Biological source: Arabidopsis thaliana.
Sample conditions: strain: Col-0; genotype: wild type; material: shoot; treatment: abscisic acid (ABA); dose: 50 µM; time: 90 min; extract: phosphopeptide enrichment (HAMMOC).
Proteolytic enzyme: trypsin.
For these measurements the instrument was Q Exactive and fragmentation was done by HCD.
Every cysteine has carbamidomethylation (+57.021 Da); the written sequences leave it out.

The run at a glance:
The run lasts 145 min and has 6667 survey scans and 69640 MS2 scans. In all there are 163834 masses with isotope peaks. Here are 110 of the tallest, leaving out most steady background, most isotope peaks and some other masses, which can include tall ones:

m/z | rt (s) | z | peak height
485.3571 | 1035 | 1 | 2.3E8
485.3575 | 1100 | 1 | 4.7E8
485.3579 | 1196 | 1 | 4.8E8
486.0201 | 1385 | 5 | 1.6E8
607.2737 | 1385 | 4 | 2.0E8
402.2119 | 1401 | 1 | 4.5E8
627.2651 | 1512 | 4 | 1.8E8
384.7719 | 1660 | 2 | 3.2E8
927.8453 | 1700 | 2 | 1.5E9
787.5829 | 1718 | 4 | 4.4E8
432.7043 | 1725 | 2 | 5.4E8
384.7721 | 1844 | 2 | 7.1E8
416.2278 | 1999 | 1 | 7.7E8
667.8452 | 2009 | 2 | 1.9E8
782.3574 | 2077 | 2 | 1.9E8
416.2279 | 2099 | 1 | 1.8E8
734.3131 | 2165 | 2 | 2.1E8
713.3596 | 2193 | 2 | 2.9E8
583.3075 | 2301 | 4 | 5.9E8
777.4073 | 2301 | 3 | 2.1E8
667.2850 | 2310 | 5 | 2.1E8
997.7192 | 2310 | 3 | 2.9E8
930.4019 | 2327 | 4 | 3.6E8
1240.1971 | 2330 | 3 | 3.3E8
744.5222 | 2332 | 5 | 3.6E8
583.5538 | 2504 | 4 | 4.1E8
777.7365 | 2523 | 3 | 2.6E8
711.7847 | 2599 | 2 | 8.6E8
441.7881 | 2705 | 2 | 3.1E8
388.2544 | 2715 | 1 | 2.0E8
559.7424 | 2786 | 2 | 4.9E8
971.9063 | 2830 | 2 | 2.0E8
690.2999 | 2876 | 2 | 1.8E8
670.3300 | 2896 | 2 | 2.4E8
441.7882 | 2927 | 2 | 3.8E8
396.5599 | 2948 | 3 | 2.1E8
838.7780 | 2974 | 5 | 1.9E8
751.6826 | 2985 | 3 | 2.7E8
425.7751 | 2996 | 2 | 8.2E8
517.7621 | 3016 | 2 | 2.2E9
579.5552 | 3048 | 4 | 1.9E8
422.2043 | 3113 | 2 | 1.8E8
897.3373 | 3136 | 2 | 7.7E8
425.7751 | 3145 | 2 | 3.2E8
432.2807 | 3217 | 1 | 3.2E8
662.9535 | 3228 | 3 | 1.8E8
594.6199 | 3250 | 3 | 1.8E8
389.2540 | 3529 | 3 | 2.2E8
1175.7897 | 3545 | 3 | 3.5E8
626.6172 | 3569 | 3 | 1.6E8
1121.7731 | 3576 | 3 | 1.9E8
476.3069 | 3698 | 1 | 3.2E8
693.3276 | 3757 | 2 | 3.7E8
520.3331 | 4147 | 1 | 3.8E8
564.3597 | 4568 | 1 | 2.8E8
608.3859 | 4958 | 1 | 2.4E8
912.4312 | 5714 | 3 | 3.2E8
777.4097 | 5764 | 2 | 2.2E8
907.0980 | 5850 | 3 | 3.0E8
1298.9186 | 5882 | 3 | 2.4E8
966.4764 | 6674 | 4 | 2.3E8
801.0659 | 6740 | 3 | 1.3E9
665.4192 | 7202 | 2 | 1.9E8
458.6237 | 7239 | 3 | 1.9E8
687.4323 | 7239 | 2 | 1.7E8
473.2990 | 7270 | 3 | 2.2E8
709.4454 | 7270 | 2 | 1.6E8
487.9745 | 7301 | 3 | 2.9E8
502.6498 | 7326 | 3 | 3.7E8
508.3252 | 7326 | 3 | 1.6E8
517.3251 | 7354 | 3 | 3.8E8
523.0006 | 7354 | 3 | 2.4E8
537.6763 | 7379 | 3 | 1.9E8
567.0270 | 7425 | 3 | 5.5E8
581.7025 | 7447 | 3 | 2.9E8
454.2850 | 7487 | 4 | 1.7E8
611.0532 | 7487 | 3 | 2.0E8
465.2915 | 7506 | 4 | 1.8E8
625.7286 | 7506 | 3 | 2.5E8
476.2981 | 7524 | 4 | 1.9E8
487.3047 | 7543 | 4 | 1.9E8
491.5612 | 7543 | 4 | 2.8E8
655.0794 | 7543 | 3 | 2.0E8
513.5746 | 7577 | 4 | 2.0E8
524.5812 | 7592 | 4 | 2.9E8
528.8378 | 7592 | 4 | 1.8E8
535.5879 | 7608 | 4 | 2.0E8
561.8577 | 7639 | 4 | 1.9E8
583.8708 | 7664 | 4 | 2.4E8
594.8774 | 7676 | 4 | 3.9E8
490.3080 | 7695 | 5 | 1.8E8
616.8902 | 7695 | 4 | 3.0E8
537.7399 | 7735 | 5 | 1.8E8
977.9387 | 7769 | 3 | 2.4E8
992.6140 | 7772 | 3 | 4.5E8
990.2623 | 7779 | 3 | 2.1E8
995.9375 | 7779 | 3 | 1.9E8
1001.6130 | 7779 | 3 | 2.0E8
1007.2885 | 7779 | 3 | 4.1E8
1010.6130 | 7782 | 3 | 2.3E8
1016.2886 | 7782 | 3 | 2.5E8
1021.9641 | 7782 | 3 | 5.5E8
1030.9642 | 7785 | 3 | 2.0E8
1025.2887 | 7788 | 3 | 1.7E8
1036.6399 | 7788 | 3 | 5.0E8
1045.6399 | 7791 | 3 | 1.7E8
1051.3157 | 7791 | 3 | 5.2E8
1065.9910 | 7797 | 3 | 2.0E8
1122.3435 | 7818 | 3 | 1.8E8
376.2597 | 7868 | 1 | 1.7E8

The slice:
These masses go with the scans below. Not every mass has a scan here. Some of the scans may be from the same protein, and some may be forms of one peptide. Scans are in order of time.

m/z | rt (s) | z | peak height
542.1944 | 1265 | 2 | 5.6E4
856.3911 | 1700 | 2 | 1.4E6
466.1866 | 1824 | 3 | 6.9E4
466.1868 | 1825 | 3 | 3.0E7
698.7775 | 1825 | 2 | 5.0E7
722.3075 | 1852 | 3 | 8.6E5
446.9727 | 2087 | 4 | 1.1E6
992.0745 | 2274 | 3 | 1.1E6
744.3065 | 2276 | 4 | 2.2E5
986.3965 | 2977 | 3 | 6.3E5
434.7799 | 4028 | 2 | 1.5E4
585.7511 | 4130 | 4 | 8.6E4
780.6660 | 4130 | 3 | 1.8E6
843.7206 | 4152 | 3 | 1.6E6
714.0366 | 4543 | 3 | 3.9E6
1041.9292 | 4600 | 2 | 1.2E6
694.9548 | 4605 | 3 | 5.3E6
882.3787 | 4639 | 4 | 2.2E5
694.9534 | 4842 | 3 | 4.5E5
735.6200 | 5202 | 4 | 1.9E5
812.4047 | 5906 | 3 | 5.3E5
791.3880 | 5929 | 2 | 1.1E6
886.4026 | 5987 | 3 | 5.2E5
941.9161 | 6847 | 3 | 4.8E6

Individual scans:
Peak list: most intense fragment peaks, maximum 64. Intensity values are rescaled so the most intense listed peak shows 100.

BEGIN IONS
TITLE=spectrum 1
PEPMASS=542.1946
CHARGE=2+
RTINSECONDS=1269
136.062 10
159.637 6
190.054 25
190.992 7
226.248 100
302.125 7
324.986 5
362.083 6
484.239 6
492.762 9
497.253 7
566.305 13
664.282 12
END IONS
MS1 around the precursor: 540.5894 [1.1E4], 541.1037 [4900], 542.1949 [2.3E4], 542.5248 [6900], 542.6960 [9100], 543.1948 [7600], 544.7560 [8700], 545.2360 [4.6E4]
Putative peptide: [Acetyl]-M[Oxidation]DDPQS[Phospho]PR (very likely, 90%)
Fragment matches: 190.054 = b1, 566.305 = y5-H3PO4, 664.282 = y5

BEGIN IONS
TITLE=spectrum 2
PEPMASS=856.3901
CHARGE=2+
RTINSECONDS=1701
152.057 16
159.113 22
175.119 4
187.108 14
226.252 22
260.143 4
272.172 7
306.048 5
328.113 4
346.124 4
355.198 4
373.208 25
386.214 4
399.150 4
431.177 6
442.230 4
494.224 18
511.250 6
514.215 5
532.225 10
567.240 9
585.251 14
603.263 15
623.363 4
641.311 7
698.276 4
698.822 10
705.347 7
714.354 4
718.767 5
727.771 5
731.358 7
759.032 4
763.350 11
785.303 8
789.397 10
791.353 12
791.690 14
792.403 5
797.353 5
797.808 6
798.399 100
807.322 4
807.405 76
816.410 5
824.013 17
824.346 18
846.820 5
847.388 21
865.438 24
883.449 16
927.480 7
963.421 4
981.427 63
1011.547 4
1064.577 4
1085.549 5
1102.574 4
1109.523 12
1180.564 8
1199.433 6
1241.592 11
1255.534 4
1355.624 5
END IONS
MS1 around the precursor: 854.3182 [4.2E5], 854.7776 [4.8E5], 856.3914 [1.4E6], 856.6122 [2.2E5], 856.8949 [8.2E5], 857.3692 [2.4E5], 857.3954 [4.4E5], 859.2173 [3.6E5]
Putative peptide: SVEDTAKPVSASS[Phospho]PEK (very likely, 95%)
Fragment matches: 159.113 = a2, 187.108 = b2, 328.113 = internal EDT-H2O, 346.124 = internal EDT, 355.198 = y3-H2O, 373.208 = y3, 431.177 = b4, 442.230 = y4-H3PO4, 514.215 = b5-H2O, 532.225 = b5, 585.251 = b6-H2O, 603.263 = b6, 641.311 = y12^2, 698.276 = y6, 698.822 = y13^2, 714.354 = y14-H3PO4^2, 731.358 = b7, 763.350 = y14^2, 785.303 = y7, 807.405 = parent-H3PO4^2, 847.388 = parent-H2O^2, 883.449 = y9-H3PO4, 927.480 = b9, 963.421 = y9-H2O, 981.427 = y9, 1011.547 = y10-H3PO4, 1085.549 = b11, 1109.523 = y10, 1180.564 = y11, 1241.592 = b13-H3PO4

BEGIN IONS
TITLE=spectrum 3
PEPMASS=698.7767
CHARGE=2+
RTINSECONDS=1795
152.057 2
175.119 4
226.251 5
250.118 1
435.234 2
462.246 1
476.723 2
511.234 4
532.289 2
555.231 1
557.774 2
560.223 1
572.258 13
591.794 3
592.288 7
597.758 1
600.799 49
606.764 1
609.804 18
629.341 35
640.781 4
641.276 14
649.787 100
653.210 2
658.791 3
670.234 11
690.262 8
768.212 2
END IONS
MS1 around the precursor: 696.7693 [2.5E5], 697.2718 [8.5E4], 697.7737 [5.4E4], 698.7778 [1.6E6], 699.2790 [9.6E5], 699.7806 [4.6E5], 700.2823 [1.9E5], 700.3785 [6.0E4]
Putative peptide: NYS[Phospho]RS[Phospho]PPPYR (near certain, 99%)
Fragment matches: 175.119 = y1, 250.118 = a2, 435.234 = y3, 476.723 = y7^2, 511.234 = y8-H3PO4^2, 532.289 = y4, 560.223 = y8^2, 629.341 = y5, 649.787 = parent-H3PO4^2, 670.234 = b5-H3PO4, 690.262 = parent-NH3^2, 768.212 = b5

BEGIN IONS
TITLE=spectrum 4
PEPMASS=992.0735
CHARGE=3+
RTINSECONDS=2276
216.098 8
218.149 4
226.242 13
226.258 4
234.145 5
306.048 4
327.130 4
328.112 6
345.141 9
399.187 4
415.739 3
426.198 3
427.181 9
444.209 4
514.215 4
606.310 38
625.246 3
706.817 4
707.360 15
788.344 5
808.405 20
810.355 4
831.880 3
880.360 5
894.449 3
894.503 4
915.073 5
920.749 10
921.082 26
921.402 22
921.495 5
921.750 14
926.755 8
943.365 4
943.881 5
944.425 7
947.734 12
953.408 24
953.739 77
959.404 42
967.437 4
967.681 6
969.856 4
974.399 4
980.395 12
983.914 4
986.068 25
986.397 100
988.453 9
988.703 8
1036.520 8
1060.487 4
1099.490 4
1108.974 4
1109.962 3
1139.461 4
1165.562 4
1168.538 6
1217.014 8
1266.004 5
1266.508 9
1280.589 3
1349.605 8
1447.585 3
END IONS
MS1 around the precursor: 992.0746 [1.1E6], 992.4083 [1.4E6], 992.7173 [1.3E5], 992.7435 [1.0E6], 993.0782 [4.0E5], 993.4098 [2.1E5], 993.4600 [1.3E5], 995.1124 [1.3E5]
Putative peptide: QSEVSEAEEKS[Phospho]DKS[Phospho]DEDLTTPSTSSK (near certain, 98%)
Fragment matches: 216.098 = b2, 234.145 = y2, 327.130 = b3-H2O, 328.112 = b3-NH3, 345.141 = b3, 426.198 = b4-H2O, 427.181 = b4-NH3, 444.209 = b4, 514.215 = b5-NH3, 606.310 = y6, 707.360 = y7, 788.344 = y14^2, 808.405 = y8, 880.360 = y16-H3PO4^2, 921.495 = y9, 944.425 = y17-H3PO4^2, 969.856 = b16^2, 986.068 = parent-H2O^3, 986.397 = parent-NH3^3, 1036.520 = y10, 1099.490 = b10-H2O, 1108.974 = y20-H3PO4^2, 1165.562 = y11, 1217.014 = y22-H3PO4^2, 1266.004 = y22^2, 1266.508 = y22^2+i, 1280.589 = y12, 1349.605 = y13-H3PO4, 1447.585 = y13

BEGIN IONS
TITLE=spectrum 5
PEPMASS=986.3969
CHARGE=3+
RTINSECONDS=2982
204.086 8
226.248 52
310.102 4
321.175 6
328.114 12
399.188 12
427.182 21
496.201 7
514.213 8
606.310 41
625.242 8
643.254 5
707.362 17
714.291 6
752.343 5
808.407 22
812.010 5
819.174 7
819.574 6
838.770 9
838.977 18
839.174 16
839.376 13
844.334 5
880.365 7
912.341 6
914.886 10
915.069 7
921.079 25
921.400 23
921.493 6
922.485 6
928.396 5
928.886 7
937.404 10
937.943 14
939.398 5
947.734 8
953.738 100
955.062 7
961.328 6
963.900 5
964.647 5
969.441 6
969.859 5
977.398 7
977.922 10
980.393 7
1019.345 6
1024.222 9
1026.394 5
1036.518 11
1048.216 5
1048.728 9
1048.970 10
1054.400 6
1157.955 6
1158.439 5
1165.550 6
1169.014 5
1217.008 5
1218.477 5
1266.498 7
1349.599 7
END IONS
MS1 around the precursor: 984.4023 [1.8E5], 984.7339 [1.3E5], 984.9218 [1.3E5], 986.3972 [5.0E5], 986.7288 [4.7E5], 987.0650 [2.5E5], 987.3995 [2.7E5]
Relative to scan 4, this peptide measures about 17.03 Da lighter. Shared peaks include scan 4's y6, y7, y8, y9, y10 and y11. Moved by the same mass, divided by the ion's charge: that scan's b3 to 328.114, b4 to 427.182, b16^2 to 961.328.
Putative peptide: [Gln->pyro-Glu]-QSEVSEAEEKS[Phospho]DKS[Phospho]DEDLTTPSTSSK (near certain, 99%)
Fragment matches: 310.102 = b3-H2O, 321.175 = y3, 328.114 = b3, 399.188 = a4, 427.182 = b4, 496.201 = b5-H2O, 514.213 = b5, 606.310 = y6, 625.242 = b6-H2O, 643.254 = b6, 707.362 = y7, 714.291 = b7, 808.407 = y8, 880.365 = y16-H3PO4^2, 912.341 = b16-H3PO4^2, 921.493 = y9, 953.738 = parent-H3PO4^3, 961.328 = b16^2, 969.859 = b17-H3PO4^2, 980.393 = parent-H2O^3, 1026.394 = b18-H3PO4^2, 1036.518 = y10, 1157.955 = y20^2, 1165.550 = y11, 1217.008 = y22-H3PO4^2, 1349.599 = y13-H3PO4

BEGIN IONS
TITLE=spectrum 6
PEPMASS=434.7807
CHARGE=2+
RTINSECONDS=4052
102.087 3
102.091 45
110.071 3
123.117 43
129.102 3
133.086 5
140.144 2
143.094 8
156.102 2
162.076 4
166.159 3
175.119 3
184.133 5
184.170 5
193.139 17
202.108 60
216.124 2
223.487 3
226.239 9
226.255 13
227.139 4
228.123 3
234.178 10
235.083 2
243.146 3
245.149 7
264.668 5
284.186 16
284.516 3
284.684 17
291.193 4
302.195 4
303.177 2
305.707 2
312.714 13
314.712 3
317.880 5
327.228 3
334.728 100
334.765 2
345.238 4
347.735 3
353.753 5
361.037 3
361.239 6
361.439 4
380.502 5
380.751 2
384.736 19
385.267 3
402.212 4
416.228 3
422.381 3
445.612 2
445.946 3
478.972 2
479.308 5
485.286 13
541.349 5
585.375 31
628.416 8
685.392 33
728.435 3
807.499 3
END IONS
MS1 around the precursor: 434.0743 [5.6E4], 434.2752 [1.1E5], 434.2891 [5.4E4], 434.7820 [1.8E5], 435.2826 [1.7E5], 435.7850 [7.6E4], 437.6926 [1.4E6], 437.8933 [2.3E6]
Putative peptide: no reliable match

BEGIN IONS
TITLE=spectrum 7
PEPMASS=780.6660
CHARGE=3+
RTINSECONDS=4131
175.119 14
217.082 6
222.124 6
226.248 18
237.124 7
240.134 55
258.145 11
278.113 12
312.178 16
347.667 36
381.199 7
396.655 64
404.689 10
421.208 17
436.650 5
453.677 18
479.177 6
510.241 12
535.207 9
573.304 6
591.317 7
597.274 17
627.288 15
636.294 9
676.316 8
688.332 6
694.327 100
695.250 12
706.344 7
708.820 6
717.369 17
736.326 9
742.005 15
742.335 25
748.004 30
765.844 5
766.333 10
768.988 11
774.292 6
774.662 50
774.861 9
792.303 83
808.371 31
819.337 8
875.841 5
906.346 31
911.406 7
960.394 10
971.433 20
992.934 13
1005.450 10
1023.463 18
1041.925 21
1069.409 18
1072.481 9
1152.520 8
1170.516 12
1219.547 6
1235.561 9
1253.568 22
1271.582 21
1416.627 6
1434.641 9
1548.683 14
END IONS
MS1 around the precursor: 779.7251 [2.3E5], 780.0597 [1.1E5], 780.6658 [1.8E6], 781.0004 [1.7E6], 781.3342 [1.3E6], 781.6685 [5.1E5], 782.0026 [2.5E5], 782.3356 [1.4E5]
Putative peptide: EKYGLDTSEFTYNPSES[Phospho]HR (near certain, 99%)
Fragment matches: 175.119 = y1, 217.082 = internal DT, 240.134 = b2-H2O, 258.145 = b2, 278.113 = internal YN, 312.178 = y2, 347.667 = y6-H3PO4^2, 381.199 = y3-H3PO4, 396.655 = y6^2, 404.689 = y7-H3PO4^2, 421.208 = b3, 453.677 = y7^2, 479.177 = y3, 510.241 = y4-H3PO4, 535.207 = y8^2, 573.304 = b5-H2O, 591.317 = b5, 597.274 = y5-H3PO4, 627.288 = b11-H2O^2, 636.294 = b11^2, 688.332 = b6-H2O, 694.327 = y6-H3PO4, 695.250 = y5, 706.344 = b6, 708.820 = b12-H2O^2, 748.004 = parent-H3PO4^3, 765.844 = b13-H2O^2, 766.333 = b13-NH3^2, 774.292 = y6-H2O, 774.662 = parent-H2O^3, 792.303 = y6, 808.371 = y7-H3PO4, 906.346 = y7, 911.406 = y16-H3PO4^2, 960.394 = y16^2, 971.433 = y8-H3PO4, 992.934 = y17-H3PO4^2, 1005.450 = b9-H2O, 1023.463 = b9, 1041.925 = y17^2, 1069.409 = y8, 1072.481 = y9-H3PO4, 1152.520 = b10-H2O, 1219.547 = y10-H3PO4, 1253.568 = b11-H2O, 1271.582 = b11, 1416.627 = b12-H2O, 1434.641 = b12, 1548.683 = b13

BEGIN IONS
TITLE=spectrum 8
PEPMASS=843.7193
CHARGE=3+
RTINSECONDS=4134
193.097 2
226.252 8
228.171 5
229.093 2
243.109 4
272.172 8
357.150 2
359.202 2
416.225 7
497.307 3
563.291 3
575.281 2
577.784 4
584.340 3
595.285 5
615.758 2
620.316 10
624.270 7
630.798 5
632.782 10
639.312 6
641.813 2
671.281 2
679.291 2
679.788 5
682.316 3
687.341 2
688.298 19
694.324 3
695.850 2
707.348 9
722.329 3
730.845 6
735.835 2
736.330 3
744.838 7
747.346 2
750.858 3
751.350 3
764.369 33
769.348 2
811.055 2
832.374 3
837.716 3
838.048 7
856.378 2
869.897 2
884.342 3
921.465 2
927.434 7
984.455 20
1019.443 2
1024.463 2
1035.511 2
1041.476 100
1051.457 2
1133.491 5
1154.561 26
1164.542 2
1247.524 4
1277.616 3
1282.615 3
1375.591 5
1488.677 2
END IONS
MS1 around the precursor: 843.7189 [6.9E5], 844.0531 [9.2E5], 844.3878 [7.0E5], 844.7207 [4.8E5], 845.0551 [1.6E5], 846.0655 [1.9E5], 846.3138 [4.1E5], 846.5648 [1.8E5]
Putative peptide: VKS[Phospho]SLSSSYNNQIGGYGSGFGSPR (likely, 65%) or VKSS[Phospho]LSSSYNNQIGGYGSGFGSPR (long shot, 30%)
Fragment matches, taking the likeliest candidate: 228.171 = b2, 229.093 = internal NN, 243.109 = internal NQ, 272.172 = y2, 357.150 = internal NNQ, 359.202 = y3, 416.225 = y4, 497.307 = b5-H3PO4, 563.291 = y5, 575.281 = b11-H3PO4^2, 577.784 = y12^2, 584.340 = b6-H3PO4, 595.285 = b5, 615.758 = b11-NH3^2, 620.316 = y6, 624.270 = b11^2, 639.312 = b12-H3PO4^2, 641.813 = y13^2, 679.291 = b12-H2O^2, 679.788 = b12-NH3^2, 682.316 = b6, 688.298 = b12^2, 695.850 = b13-H3PO4^2, 707.348 = y7, 735.835 = b13-H2O^2, 736.330 = b13-NH3^2, 744.838 = b13^2, 747.346 = y8-NH3, 764.369 = y8, 769.348 = b7, 811.055 = parent-H3PO4^3, 837.716 = parent-H2O^3, 838.048 = parent-NH3^3, 856.378 = b8, 921.465 = b9-H3PO4, 927.434 = y9, 984.455 = y10, 1019.443 = b9, 1035.511 = b10-H3PO4, 1041.476 = y11, 1133.491 = b10, 1154.561 = y12, 1247.524 = b11, 1277.616 = b12-H3PO4, 1282.615 = y13, 1375.591 = b12, 1488.677 = b13

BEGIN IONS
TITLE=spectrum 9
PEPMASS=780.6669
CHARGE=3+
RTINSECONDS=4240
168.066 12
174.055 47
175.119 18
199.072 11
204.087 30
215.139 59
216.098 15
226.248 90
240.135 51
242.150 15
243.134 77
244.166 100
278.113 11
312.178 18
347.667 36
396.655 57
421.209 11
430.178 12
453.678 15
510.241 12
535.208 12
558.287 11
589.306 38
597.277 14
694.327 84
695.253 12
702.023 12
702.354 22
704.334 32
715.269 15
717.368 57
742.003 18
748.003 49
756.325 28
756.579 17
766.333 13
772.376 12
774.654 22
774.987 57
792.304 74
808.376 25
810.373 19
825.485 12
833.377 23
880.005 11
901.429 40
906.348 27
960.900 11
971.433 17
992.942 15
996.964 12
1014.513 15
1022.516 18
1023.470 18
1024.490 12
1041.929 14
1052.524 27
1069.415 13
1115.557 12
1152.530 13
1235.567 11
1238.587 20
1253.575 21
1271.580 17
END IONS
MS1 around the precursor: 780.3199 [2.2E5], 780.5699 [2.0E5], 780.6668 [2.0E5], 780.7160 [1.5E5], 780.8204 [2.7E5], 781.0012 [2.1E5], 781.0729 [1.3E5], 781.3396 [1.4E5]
Same precursor as scan 7, but 2 min later. The peaks in common include scan 7's y5, y6, y6^2, y7, y7^2, y8, y8^2 and y17^2.
Putative peptide: EKYGLDTSEFTYNPSES[Phospho]HR (very likely, 85%) or EKYGLDTSEFTYNPS[Phospho]ESHR (long shot, 15%)
Fragment matches, taking the likeliest candidate: 175.119 = y1, 240.135 = b2-H2O, 278.113 = internal YN, 312.178 = y2, 347.667 = y6-H3PO4^2, 396.655 = y6^2, 421.209 = b3, 453.678 = y7^2, 510.241 = y4-H3PO4, 535.208 = y8^2, 597.277 = y5-H3PO4, 694.327 = y6-H3PO4, 695.253 = y5, 715.269 = y11-NH3^2, 748.003 = parent-H3PO4^3, 766.333 = b13-NH3^2, 774.987 = parent-NH3^3, 792.304 = y6, 808.376 = y7-H3PO4, 906.348 = y7, 971.433 = y8-H3PO4, 992.942 = y17-H3PO4^2, 1023.470 = b9, 1041.929 = y17^2, 1069.415 = y8, 1152.530 = b10-H2O, 1253.575 = b11-H2O, 1271.580 = b11

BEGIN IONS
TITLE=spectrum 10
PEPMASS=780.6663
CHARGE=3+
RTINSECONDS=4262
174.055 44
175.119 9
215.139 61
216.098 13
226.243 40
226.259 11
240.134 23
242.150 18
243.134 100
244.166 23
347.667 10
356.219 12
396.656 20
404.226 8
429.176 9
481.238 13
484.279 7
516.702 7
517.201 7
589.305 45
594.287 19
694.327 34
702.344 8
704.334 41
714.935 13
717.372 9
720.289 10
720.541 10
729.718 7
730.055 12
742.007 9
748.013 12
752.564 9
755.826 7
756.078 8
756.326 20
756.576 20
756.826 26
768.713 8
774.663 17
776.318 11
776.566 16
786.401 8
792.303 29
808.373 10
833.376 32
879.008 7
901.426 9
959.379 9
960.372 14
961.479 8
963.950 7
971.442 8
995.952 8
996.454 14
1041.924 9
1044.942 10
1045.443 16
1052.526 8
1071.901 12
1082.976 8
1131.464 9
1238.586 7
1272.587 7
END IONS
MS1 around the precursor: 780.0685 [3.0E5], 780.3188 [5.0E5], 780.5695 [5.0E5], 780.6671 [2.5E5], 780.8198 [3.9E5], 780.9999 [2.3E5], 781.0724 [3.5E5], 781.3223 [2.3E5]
Putative peptide: EKYGLDTSEFTYNPSES[Phospho]HR (toss-up, 45%) or EKYGLDTSEFTYNPS[Phospho]ESHR (toss-up, 40%)
Fragment matches, taking the likeliest candidate: 175.119 = y1, 240.134 = b2-H2O, 347.667 = y6-H3PO4^2, 396.656 = y6^2, 694.327 = y6-H3PO4, 748.013 = parent-H3PO4^3, 774.663 = parent-H2O^3, 792.303 = y6, 808.373 = y7-H3PO4, 971.442 = y8-H3PO4, 1041.924 = y17^2

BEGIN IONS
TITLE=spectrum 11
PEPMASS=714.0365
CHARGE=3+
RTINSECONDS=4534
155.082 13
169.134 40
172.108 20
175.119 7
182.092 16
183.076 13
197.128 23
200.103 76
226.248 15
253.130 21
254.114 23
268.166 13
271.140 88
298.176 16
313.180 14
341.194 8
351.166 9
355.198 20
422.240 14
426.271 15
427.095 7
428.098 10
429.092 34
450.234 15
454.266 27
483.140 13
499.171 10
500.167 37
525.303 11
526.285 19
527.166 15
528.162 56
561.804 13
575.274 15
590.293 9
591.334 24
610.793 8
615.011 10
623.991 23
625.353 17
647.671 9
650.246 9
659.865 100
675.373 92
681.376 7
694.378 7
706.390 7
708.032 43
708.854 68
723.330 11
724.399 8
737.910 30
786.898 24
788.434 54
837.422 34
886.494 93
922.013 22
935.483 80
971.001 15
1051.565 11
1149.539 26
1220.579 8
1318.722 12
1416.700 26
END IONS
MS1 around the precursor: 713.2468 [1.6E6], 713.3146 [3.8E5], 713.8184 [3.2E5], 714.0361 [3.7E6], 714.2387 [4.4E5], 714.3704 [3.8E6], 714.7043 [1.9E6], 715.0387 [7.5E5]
Putative peptide: QAAPVTGVPVAPTLDQRPS[Phospho]R (near certain, 99%)
Fragment matches: 169.134 = internal PV-CO, 172.108 = a2, 175.119 = y1, 182.092 = b2-H2O, 183.076 = b2-NH3, 197.128 = internal PV, 200.103 = b2, 253.130 = b3-H2O, 254.114 = b3-NH3, 268.166 = internal APV, 271.140 = b3, 298.176 = internal PVT, 313.180 = y5-H3PO4^2, 341.194 = y3-H3PO4, 351.166 = b4-NH3, 355.198 = internal PVTG, 450.234 = b5-NH3, 454.266 = internal PVTGV, 526.285 = y9-H3PO4^2, 561.804 = y10-H3PO4^2, 575.274 = y9^2, 610.793 = y10^2, 623.991 = y17^3, 625.353 = y5-H3PO4, 647.671 = y18^3, 659.865 = y12-H3PO4^2, 681.376 = parent-H3PO4^3, 706.390 = b8-H2O, 708.032 = parent-H2O^3, 708.854 = y12^2, 723.330 = y5, 724.399 = b8, 737.910 = y14-H3PO4^2, 786.898 = y14^2, 788.434 = y15-H3PO4^2, 837.422 = y15^2, 886.494 = y17-H3PO4^2, 922.013 = y18-H3PO4^2, 935.483 = y17^2, 971.001 = y18^2, 1051.565 = y9-H3PO4, 1149.539 = y9, 1220.579 = y10, 1318.722 = y12-H3PO4, 1416.700 = y12

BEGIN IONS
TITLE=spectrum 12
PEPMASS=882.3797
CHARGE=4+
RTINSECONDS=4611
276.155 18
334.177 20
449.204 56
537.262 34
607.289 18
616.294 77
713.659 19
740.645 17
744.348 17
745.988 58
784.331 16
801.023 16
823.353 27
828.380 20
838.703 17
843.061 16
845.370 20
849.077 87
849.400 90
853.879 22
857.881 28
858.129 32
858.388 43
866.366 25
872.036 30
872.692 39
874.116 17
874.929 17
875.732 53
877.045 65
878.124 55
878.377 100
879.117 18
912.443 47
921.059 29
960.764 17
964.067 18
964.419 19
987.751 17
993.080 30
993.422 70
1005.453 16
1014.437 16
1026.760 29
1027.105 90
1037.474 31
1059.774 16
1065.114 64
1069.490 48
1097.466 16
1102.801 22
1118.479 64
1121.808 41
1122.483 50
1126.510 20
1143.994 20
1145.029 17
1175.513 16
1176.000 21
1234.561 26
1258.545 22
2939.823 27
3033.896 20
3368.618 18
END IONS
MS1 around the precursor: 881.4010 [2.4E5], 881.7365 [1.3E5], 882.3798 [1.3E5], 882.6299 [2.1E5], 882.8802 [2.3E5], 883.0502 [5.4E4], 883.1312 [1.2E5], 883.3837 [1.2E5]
Putative peptide: YGLDTSEFTYNPSES[Phospho]HRFQQM[Oxidation]PAQPNEEK (toss-up, 55%) or YGLDTSEFTYNPS[Phospho]ESHRFQQM[Oxidation]PAQPNEEK (toss-up, 40%)
Fragment matches, taking the likeliest candidate: 276.155 = y2, 334.177 = b3, 449.204 = b4, 616.294 = y5, 744.348 = y6, 745.988 = y18^3, 823.353 = b20^3, 857.881 = parent-H3PO4^4, 858.129 = parent-H3PO4^4+i, 872.036 = y21^3, 878.124 = parent-NH3^4, 878.377 = parent-NH3^4+i, 912.443 = y8, 921.059 = y22^3, 964.067 = y23^3, 993.080 = y24^3, 993.422 = y24^3+i, 1014.437 = b9, 1026.760 = y25^3, 1065.114 = y26^3, 1069.490 = y18-H3PO4^2, 1097.466 = b18-H2O^2, 1102.801 = y27^3, 1118.479 = y18^2, 1121.808 = y28^3, 1126.510 = y19-H3PO4^2, 1175.513 = y19^2, 1258.545 = y21-H3PO4^2

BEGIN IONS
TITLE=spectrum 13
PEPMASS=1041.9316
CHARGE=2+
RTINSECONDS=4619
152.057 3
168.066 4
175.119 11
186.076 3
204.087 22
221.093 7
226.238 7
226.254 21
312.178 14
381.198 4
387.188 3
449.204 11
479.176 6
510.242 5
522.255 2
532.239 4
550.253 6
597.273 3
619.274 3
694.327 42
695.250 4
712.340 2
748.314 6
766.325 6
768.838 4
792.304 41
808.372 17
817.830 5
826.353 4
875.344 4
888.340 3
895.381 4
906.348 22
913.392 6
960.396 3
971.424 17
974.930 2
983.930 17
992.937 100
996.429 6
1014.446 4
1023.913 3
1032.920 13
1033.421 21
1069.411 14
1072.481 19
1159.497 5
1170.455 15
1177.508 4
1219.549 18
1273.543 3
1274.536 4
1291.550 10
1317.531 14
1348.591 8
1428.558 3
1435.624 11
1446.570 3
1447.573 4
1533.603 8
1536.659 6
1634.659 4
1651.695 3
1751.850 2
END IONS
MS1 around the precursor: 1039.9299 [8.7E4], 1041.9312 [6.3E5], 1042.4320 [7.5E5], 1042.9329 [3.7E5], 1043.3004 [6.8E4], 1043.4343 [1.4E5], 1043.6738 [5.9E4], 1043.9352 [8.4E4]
Compared with scan 7, the neutral mass is about 257.13 Da lighter. Recurring here: that scan's y1, y2, y3, y5, y6, y7, y8 and y16^2. Shifted by that mass: scan 7's b6 to 449.204 (b4 here), b9 to 766.325 (b7 here), b11 to 1014.446 (b9 here), b12 to 1177.508 (b10 here), b13 to 1291.550 (b11 here).
Putative peptide: YGLDTSEFTYNPSES[Phospho]HR (near certain, 99%)
Fragment matches: 175.119 = y1, 221.093 = b2, 312.178 = y2, 381.198 = y3-H3PO4, 387.188 = internal GLDT, 449.204 = b4, 479.176 = y3, 510.242 = y4-H3PO4, 522.255 = a5, 532.239 = b5-H2O, 550.253 = b5, 597.273 = y5-H3PO4, 619.274 = b6-H2O, 694.327 = y6-H3PO4, 695.250 = y5, 748.314 = b7-H2O, 766.325 = b7, 768.838 = y13-H3PO4^2, 792.304 = y6, 808.372 = y7-H3PO4, 817.830 = y13^2, 826.353 = y14-H3PO4^2, 875.344 = y14^2, 888.340 = y7-H2O, 895.381 = b8-H2O, 906.348 = y7, 913.392 = b8, 960.396 = y16^2, 992.937 = parent-H3PO4^2, 996.429 = b9-H2O, 1014.446 = b9, 1032.920 = parent-H2O^2, 1033.421 = parent-NH3^2, 1069.411 = y8, 1072.481 = y9-H3PO4, 1159.497 = b10-H2O, 1170.455 = y9, 1177.508 = b10, 1219.549 = y10-H3PO4, 1273.543 = b11-H2O, 1274.536 = b11-H2O+i, 1291.550 = b11, 1317.531 = y10, 1348.591 = y11-H3PO4, 1428.558 = y11-H2O, 1435.624 = y12-H3PO4, 1446.570 = y11, 1447.573 = y11+i, 1533.603 = y12, 1634.659 = y13, 1651.695 = y14-H3PO4

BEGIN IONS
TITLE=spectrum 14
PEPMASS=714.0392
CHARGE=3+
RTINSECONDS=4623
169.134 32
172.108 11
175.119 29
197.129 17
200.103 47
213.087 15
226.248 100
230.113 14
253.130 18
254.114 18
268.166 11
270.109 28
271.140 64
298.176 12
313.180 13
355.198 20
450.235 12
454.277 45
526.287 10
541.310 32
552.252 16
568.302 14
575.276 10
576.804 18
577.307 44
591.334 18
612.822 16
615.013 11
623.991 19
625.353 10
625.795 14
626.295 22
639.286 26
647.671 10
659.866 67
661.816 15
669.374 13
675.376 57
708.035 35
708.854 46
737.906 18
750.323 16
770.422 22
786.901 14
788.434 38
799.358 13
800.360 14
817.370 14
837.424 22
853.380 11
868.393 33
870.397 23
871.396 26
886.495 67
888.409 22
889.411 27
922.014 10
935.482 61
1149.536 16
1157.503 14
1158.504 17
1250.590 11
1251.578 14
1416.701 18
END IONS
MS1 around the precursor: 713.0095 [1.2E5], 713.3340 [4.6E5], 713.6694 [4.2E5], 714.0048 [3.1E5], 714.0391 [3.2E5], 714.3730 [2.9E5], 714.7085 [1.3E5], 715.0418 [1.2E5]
The same precursor as scan 11. The peaks in common include that scan's y9^2, y12, y12^2, y14^2, y15^2, y17^2, y17^3 and y18^3.
Putative peptide: QAAPVTGVPVAPTLDQRPS[Phospho]R (very likely, 90%)
Fragment matches: 169.134 = internal PV-CO, 172.108 = a2, 175.119 = y1, 197.129 = internal PV, 200.103 = b2, 253.130 = b3-H2O, 254.114 = b3-NH3, 268.166 = internal APV, 271.140 = b3, 298.176 = internal PVT, 313.180 = y5-H3PO4^2, 355.198 = internal PVTG, 450.235 = b5-NH3, 526.287 = y9-H3PO4^2, 575.276 = y9^2, 623.991 = y17^3, 625.353 = y5-H3PO4, 647.671 = y18^3, 659.866 = y12-H3PO4^2, 708.035 = parent-H2O^3, 708.854 = y12^2, 737.906 = y14-H3PO4^2, 786.901 = y14^2, 788.434 = y15-H3PO4^2, 837.424 = y15^2, 886.495 = y17-H3PO4^2, 922.014 = y18-H3PO4^2, 935.482 = y17^2, 1149.536 = y9, 1416.701 = y12

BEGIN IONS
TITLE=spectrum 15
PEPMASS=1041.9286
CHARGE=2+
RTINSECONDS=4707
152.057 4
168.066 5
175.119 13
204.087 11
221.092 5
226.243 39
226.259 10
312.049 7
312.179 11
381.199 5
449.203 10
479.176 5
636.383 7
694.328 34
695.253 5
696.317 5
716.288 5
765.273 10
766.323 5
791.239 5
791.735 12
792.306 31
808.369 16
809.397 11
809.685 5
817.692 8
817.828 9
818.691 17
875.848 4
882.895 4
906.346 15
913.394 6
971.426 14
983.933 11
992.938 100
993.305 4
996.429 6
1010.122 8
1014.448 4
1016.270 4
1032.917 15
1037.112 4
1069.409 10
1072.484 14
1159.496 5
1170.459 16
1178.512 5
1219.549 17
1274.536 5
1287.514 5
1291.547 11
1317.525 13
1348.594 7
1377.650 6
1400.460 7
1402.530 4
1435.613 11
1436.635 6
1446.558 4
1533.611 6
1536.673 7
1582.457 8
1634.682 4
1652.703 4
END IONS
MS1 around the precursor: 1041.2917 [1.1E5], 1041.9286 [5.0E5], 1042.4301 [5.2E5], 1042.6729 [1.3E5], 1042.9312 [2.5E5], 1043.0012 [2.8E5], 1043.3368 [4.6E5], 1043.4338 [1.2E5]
Same precursor as scan 13. The peaks in common include scan 13's y6, y7, y8, y9, y10, y11, y12 and y13^2.
Putative peptide: YGLDTSEFTYNPSES[Phospho]HR (near certain, 98%)
Fragment matches: 175.119 = y1, 221.092 = b2, 312.179 = y2, 381.199 = y3-H3PO4, 449.203 = b4, 479.176 = y3, 694.328 = y6-H3PO4, 695.253 = y5, 766.323 = b7, 792.306 = y6, 808.369 = y7-H3PO4, 817.828 = y13^2, 882.895 = y15-H3PO4^2, 906.346 = y7, 913.394 = b8, 971.426 = y8-H3PO4, 992.938 = parent-H3PO4^2, 996.429 = b9-H2O, 1014.448 = b9, 1032.917 = parent-H2O^2, 1069.409 = y8, 1072.484 = y9-H3PO4, 1159.496 = b10-H2O, 1170.459 = y9, 1219.549 = y10-H3PO4, 1291.547 = b11, 1317.525 = y10, 1348.594 = y11-H3PO4, 1435.613 = y12-H3PO4, 1446.558 = y11, 1533.611 = y12, 1536.673 = y13-H3PO4

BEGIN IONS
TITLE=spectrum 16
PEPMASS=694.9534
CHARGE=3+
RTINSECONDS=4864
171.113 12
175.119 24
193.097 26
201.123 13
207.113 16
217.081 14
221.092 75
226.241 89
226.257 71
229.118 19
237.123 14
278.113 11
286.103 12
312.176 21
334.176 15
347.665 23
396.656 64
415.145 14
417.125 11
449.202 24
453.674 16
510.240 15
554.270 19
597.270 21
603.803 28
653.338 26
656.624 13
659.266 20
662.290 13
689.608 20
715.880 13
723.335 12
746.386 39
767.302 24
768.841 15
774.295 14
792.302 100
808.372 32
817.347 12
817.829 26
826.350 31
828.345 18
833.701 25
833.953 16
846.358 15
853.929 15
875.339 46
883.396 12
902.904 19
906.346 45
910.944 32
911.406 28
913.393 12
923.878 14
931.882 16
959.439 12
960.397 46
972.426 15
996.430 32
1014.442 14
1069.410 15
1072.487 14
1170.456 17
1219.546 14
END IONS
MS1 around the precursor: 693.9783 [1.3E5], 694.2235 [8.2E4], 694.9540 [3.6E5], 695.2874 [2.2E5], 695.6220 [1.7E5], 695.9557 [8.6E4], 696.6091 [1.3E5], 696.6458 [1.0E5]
The same neutral mass as scan 15, in a different charge state, but 3 min later. Recurring here: that scan's b9, y1, y2, y6, y7, y8, y9 and y13^2.
Putative peptide: YGLDTSEFTYNPSES[Phospho]HR (likely, 80%) or YGLDTSEFTYNPS[Phospho]ESHR (long shot, 15%)
Fragment matches, taking the likeliest candidate: 171.113 = internal GL, 175.119 = y1, 193.097 = a2, 201.123 = internal LD-CO, 217.081 = internal DT, 221.092 = b2, 229.118 = internal LD, 278.113 = internal YN, 312.176 = y2, 334.176 = b3, 347.665 = y6-H3PO4^2, 396.656 = y6^2, 449.202 = b4, 453.674 = y7^2, 510.240 = y4-H3PO4, 597.270 = y5-H3PO4, 659.266 = y10^2, 662.290 = parent-H3PO4^3, 767.302 = y12^2, 768.841 = y13-H3PO4^2, 774.295 = y6-H2O, 792.302 = y6, 808.372 = y7-H3PO4, 817.829 = y13^2, 826.350 = y14-H3PO4^2, 875.339 = y14^2, 906.346 = y7, 911.406 = y16-H3PO4^2, 913.393 = b8, 931.882 = y15^2, 960.397 = y16^2, 996.430 = b9-H2O, 1014.442 = b9, 1069.410 = y8, 1072.487 = y9-H3PO4, 1170.456 = y9, 1219.546 = y10-H3PO4

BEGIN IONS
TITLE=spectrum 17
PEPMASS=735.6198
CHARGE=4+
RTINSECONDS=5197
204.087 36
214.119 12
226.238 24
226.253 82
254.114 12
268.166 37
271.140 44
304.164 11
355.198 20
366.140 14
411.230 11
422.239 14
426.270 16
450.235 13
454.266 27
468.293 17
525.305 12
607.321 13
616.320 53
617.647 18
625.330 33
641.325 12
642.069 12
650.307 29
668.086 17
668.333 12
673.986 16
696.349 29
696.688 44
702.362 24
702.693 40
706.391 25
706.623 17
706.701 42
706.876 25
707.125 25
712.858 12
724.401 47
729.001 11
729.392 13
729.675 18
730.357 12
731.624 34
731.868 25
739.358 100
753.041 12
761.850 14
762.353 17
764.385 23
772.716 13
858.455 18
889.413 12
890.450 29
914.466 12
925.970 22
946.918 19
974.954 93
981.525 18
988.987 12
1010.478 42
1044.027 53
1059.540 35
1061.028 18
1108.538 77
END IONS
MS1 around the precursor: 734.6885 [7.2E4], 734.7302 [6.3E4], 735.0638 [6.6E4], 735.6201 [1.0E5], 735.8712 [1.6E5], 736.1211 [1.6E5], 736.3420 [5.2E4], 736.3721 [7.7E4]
Putative peptide: QAAPVTGVPVAPTLDQRPSRS[Phospho]DPWSAR (toss-up, 50%) or QAAPVTGVPVAPTLDQRPS[Phospho]RSDPWSAR (toss-up, 40%)
Fragment matches, taking the likeliest candidate: 254.114 = b3-NH3, 268.166 = internal APV, 271.140 = b3, 355.198 = internal PVTG, 450.235 = b5-NH3, 454.266 = internal PVTGV, 607.321 = b7-H2O, 616.320 = y5, 625.330 = b7, 650.307 = y16^3, 668.086 = y24^4, 668.333 = y24^4+i, 673.986 = y17^3, 706.391 = b8-H2O, 712.858 = y12-H3PO4^2, 724.401 = b8, 739.358 = y19^3, 761.850 = y12^2, 762.353 = y12^2+i, 890.450 = y24^3, 925.970 = y16-H3PO4^2, 974.954 = y16^2, 1010.478 = y17^2, 1059.540 = y19-H3PO4^2, 1108.538 = y19^2

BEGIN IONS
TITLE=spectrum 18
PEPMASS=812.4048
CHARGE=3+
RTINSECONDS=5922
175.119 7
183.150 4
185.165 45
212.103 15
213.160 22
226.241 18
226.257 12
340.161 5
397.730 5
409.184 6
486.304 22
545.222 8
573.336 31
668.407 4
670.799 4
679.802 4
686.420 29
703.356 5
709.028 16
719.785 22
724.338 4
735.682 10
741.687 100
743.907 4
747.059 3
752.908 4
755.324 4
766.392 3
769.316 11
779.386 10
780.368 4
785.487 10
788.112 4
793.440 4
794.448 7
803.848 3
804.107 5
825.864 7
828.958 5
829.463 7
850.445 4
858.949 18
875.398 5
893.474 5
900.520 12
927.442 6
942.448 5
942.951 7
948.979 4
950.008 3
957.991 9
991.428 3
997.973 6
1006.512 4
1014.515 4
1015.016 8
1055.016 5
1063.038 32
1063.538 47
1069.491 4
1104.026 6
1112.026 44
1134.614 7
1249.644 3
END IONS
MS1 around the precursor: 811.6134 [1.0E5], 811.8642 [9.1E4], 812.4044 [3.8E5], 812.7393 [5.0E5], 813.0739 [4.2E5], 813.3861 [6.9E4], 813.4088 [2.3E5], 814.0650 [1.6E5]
Putative peptide: VLPNQS[Phospho]PDRVDSFDVLSPTIR (near certain, 99%)
Fragment matches: 175.119 = y1, 185.165 = a2, 212.103 = internal PN, 213.160 = b2, 340.161 = internal PNQ, 486.304 = y4, 573.336 = y5, 668.407 = y6-H2O, 686.420 = y6, 741.687 = y19^3, 743.907 = y13-H2O^2, 752.908 = y13^2, 779.386 = y20^3, 785.487 = y7, 825.864 = b14^2, 858.949 = y15^2, 875.398 = b15^2, 900.520 = y8, 942.448 = y16^2, 942.951 = y16^2+i, 997.973 = y17-NH3^2, 1014.515 = y18-H3PO4^2, 1015.016 = y18-H3PO4^2+i, 1063.038 = y19-H3PO4^2, 1063.538 = y19-H3PO4^2+i, 1069.491 = b9-H2O, 1112.026 = y19^2, 1134.614 = y10, 1249.644 = y11

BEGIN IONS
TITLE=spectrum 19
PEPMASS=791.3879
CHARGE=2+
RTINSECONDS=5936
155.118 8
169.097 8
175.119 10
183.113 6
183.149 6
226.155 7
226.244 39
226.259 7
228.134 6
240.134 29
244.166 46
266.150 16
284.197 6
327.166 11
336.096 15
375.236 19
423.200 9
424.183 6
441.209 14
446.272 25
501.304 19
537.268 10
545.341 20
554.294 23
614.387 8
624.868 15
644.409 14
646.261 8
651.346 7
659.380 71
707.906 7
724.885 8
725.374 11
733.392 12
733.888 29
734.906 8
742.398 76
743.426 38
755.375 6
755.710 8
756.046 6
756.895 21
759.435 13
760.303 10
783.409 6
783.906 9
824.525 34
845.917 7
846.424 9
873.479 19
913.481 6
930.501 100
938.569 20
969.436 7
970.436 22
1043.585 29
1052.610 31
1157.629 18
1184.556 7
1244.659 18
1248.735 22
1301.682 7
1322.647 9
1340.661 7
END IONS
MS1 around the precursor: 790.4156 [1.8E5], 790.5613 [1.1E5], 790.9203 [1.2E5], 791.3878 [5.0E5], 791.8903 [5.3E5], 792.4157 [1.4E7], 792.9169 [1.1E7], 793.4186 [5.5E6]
Putative peptide: S[Phospho]LGSNLGNDVVASLR (near certain, 99%)
Fragment matches: 175.119 = y1, 183.113 = b2-H3PO4, 228.134 = internal NL, 240.134 = b3-H3PO4, 327.166 = b4-H3PO4, 375.236 = y3, 441.209 = b5-H3PO4, 446.272 = y4, 545.341 = y5, 554.294 = b6-H3PO4, 644.409 = y6, 651.346 = y13^2, 742.398 = parent-H3PO4^2, 759.435 = y7, 873.479 = y8, 913.481 = y9-NH3, 930.501 = y9, 1043.585 = y10, 1157.629 = y11, 1244.659 = y12, 1301.682 = y13

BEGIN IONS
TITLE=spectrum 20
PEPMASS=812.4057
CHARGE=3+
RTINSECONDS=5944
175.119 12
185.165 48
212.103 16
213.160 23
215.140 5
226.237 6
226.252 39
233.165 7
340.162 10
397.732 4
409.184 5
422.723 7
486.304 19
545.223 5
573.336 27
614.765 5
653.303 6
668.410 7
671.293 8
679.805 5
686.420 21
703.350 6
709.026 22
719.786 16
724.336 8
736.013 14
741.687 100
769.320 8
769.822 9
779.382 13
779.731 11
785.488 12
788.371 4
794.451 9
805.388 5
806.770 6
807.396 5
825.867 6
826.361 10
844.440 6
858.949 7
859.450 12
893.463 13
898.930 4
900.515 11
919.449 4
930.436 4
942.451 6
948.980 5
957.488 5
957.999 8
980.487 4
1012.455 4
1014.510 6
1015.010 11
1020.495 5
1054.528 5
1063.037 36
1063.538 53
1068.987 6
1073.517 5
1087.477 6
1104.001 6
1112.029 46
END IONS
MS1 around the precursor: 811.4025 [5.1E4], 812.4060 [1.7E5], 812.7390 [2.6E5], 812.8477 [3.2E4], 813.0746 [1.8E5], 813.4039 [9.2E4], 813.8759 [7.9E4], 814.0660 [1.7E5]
Same precursor as scan 18 and at about the same time. The peaks in common include scan 18's y6, y7, y8, y15^2, y16^2, y19^2, y19^3 and y20^3.
Putative peptide: VLPNQS[Phospho]PDRVDSFDVLSPTIR (very likely, 85%) or VLPNQSPDRVDS[Phospho]FDVLSPTIR (long shot, 15%)
Fragment matches, taking the likeliest candidate: 175.119 = y1, 185.165 = a2, 213.160 = b2, 340.162 = internal PNQ, 486.304 = y4, 573.336 = y5, 668.410 = y6-H2O, 686.420 = y6, 741.687 = y19^3, 779.382 = y20^3, 785.488 = y7, 825.867 = b14^2, 858.949 = y15^2, 859.450 = y15^2+i, 893.463 = y16-H3PO4^2, 900.515 = y8, 942.451 = y16^2, 957.488 = y17-H3PO4^2, 1014.510 = y18-H3PO4^2, 1015.010 = y18-H3PO4^2+i, 1063.037 = y19-H3PO4^2, 1063.538 = y19-H3PO4^2+i, 1112.029 = y19^2

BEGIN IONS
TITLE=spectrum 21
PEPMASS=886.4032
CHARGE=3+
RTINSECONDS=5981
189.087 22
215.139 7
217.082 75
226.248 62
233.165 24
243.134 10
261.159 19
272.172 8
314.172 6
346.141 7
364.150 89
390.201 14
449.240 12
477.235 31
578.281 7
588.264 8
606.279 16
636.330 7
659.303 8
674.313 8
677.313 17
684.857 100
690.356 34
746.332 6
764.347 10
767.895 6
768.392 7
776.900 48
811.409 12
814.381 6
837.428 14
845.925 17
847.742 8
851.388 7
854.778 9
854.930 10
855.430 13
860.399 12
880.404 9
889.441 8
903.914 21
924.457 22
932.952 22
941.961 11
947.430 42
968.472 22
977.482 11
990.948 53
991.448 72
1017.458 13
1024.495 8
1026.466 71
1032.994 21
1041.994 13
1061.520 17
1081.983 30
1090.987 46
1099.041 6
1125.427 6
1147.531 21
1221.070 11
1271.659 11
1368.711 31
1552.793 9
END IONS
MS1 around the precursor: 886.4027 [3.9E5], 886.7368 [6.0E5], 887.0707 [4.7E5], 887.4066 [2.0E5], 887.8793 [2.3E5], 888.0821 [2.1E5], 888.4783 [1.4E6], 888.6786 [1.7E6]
Putative peptide: SEFLEASSSS[Phospho]PSPPLHSFPSSFPR (near certain, 98%)
Fragment matches: 189.087 = a2, 215.139 = internal LE-CO, 217.082 = b2, 233.165 = internal FL-CO, 243.134 = internal LE, 261.159 = internal FL, 272.172 = y2, 314.172 = internal LEA, 346.141 = b3-H2O, 364.150 = b3, 390.201 = internal EFL, 449.240 = a4, 477.235 = b4, 578.281 = a5, 588.264 = b5-H2O, 606.279 = b5, 636.330 = y11^2, 659.303 = b6-H2O, 677.313 = b6, 684.857 = y12^2, 690.356 = y6, 746.332 = b7-H2O, 764.347 = b7, 767.895 = y14-H2O^2, 768.392 = y14-NH3^2, 776.900 = y14^2, 811.409 = y15-H3PO4^2, 814.381 = y22^3, 837.428 = y7, 854.930 = y16-H3PO4^2, 855.430 = y16-H3PO4^2+i, 860.399 = y15^2, 880.404 = parent-H2O^3, 903.914 = y16^2, 924.457 = y8, 941.961 = y18-H3PO4^2, 947.430 = y17^2, 977.482 = y19-H3PO4^2, 990.948 = y18^2, 991.448 = y18^2+i, 1017.458 = y19-H2O^2, 1026.466 = y19^2, 1041.994 = y20-H3PO4^2, 1061.520 = y9, 1081.983 = y20-H2O^2, 1090.987 = y20^2, 1147.531 = y21^2, 1221.070 = y22^2, 1271.659 = y11, 1368.711 = y12, 1552.793 = y14

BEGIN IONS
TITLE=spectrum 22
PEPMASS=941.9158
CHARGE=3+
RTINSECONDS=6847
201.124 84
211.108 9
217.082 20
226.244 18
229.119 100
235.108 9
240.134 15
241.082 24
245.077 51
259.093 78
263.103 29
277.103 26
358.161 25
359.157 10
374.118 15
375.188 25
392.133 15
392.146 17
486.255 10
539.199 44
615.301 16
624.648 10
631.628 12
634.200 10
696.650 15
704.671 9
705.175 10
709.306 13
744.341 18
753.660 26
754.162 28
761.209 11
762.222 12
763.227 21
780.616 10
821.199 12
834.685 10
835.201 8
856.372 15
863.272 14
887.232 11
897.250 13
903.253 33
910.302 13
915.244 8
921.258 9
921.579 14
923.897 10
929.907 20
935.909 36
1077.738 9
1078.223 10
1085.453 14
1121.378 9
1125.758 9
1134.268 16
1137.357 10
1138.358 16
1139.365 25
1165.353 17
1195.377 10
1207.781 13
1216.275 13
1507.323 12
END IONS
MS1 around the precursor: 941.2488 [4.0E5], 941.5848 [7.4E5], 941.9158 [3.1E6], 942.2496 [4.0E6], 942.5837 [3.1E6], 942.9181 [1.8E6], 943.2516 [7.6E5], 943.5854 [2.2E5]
Putative peptide: none found

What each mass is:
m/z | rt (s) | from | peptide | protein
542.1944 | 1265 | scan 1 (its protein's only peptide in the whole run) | [Acetyl]-M[Oxidation]DDPQS[Phospho]PR | Uncharacterized protein (A0A178WFF1) (rests on one peptide)
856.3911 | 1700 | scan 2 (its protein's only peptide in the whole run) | SVEDTAKPVSASS[Phospho]PEK | Uncharacterized protein (A0A384L213) (rests on one peptide)
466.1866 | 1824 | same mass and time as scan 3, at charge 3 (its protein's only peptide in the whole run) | NYS[Phospho]RS[Phospho]PPPYR | RSZ22A (rests on one peptide)
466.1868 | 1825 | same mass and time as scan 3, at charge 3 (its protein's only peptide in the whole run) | NYS[Phospho]RS[Phospho]PPPYR | RSZ22A (rests on one peptide)
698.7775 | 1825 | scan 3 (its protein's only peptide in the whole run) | NYS[Phospho]RS[Phospho]PPPYR | RSZ22A (rests on one peptide)
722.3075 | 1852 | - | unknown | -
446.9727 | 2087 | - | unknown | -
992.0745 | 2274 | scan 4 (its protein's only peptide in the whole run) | QSEVSEAEEKS[Phospho]DKS[Phospho]DEDLTTPSTSSK | Myb-like domain-containing protein (A0A5S9Y9S8) (rests on one peptide)
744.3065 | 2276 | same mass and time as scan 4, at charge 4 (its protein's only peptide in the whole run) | QSEVSEAEEKS[Phospho]DKS[Phospho]DEDLTTPSTSSK | Myb-like domain-containing protein (A0A5S9Y9S8) (rests on one peptide)
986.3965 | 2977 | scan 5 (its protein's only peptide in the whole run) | [Gln->pyro-Glu]-QSEVSEAEEKS[Phospho]DKS[Phospho]DEDLTTPSTSSK | Myb-like domain-containing protein (A0A5S9Y9S8) (rests on one peptide)
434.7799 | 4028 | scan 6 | unknown | -
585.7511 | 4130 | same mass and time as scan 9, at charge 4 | EKYGLDTSEFTYNPSES[Phospho]HR (site uncertain) | TOM2A
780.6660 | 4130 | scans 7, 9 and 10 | EKYGLDTSEFTYNPSES[Phospho]HR | TOM2A
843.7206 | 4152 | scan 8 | VKS[Phospho]SLSSSYNNQIGGYGSGFGSPR (site uncertain) | At2g19810
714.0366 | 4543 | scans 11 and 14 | QAAPVTGVPVAPTLDQRPS[Phospho]R | TOM2A
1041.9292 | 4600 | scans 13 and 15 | YGLDTSEFTYNPSES[Phospho]HR | TOM2A
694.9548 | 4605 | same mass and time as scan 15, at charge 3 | YGLDTSEFTYNPSES[Phospho]HR | TOM2A
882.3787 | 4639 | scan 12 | YGLDTSEFTYNPSES[Phospho]HRFQQM[Oxidation]PAQPNEEK (site uncertain) | TOM2A
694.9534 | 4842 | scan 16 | YGLDTSEFTYNPSES[Phospho]HR (site uncertain) | TOM2A
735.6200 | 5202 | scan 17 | QAAPVTGVPVAPTLDQRPSRS[Phospho]DPWSAR (site uncertain) | TOM2A
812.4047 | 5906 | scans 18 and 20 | VLPNQS[Phospho]PDRVDSFDVLSPTIR | At2g19810
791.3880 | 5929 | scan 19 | S[Phospho]LGSNLGNDVVASLR | At2g19810
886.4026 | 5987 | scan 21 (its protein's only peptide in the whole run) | SEFLEASSSS[Phospho]PSPPLHSFPSSFPR | MTX1 (rests on one peptide)
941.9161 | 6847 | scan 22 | unknown | -

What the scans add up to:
- Scans 7, 9, 10, 11, 12, 13, 14, 15, 16 and 17: 5 peptides of Tobamovirus multiplication protein 2A (TOM2A, Q9C5W7). These scans cover residues 215-241 and 244-274 of its 280 residues.
- Scans 8, 18, 19 and 20: 3 peptides of Zinc finger CCCH domain-containing protein 20 (At2g19810, O82199). These scans cover residues 181-201, 233-247 and 254-277 of its 359 residues.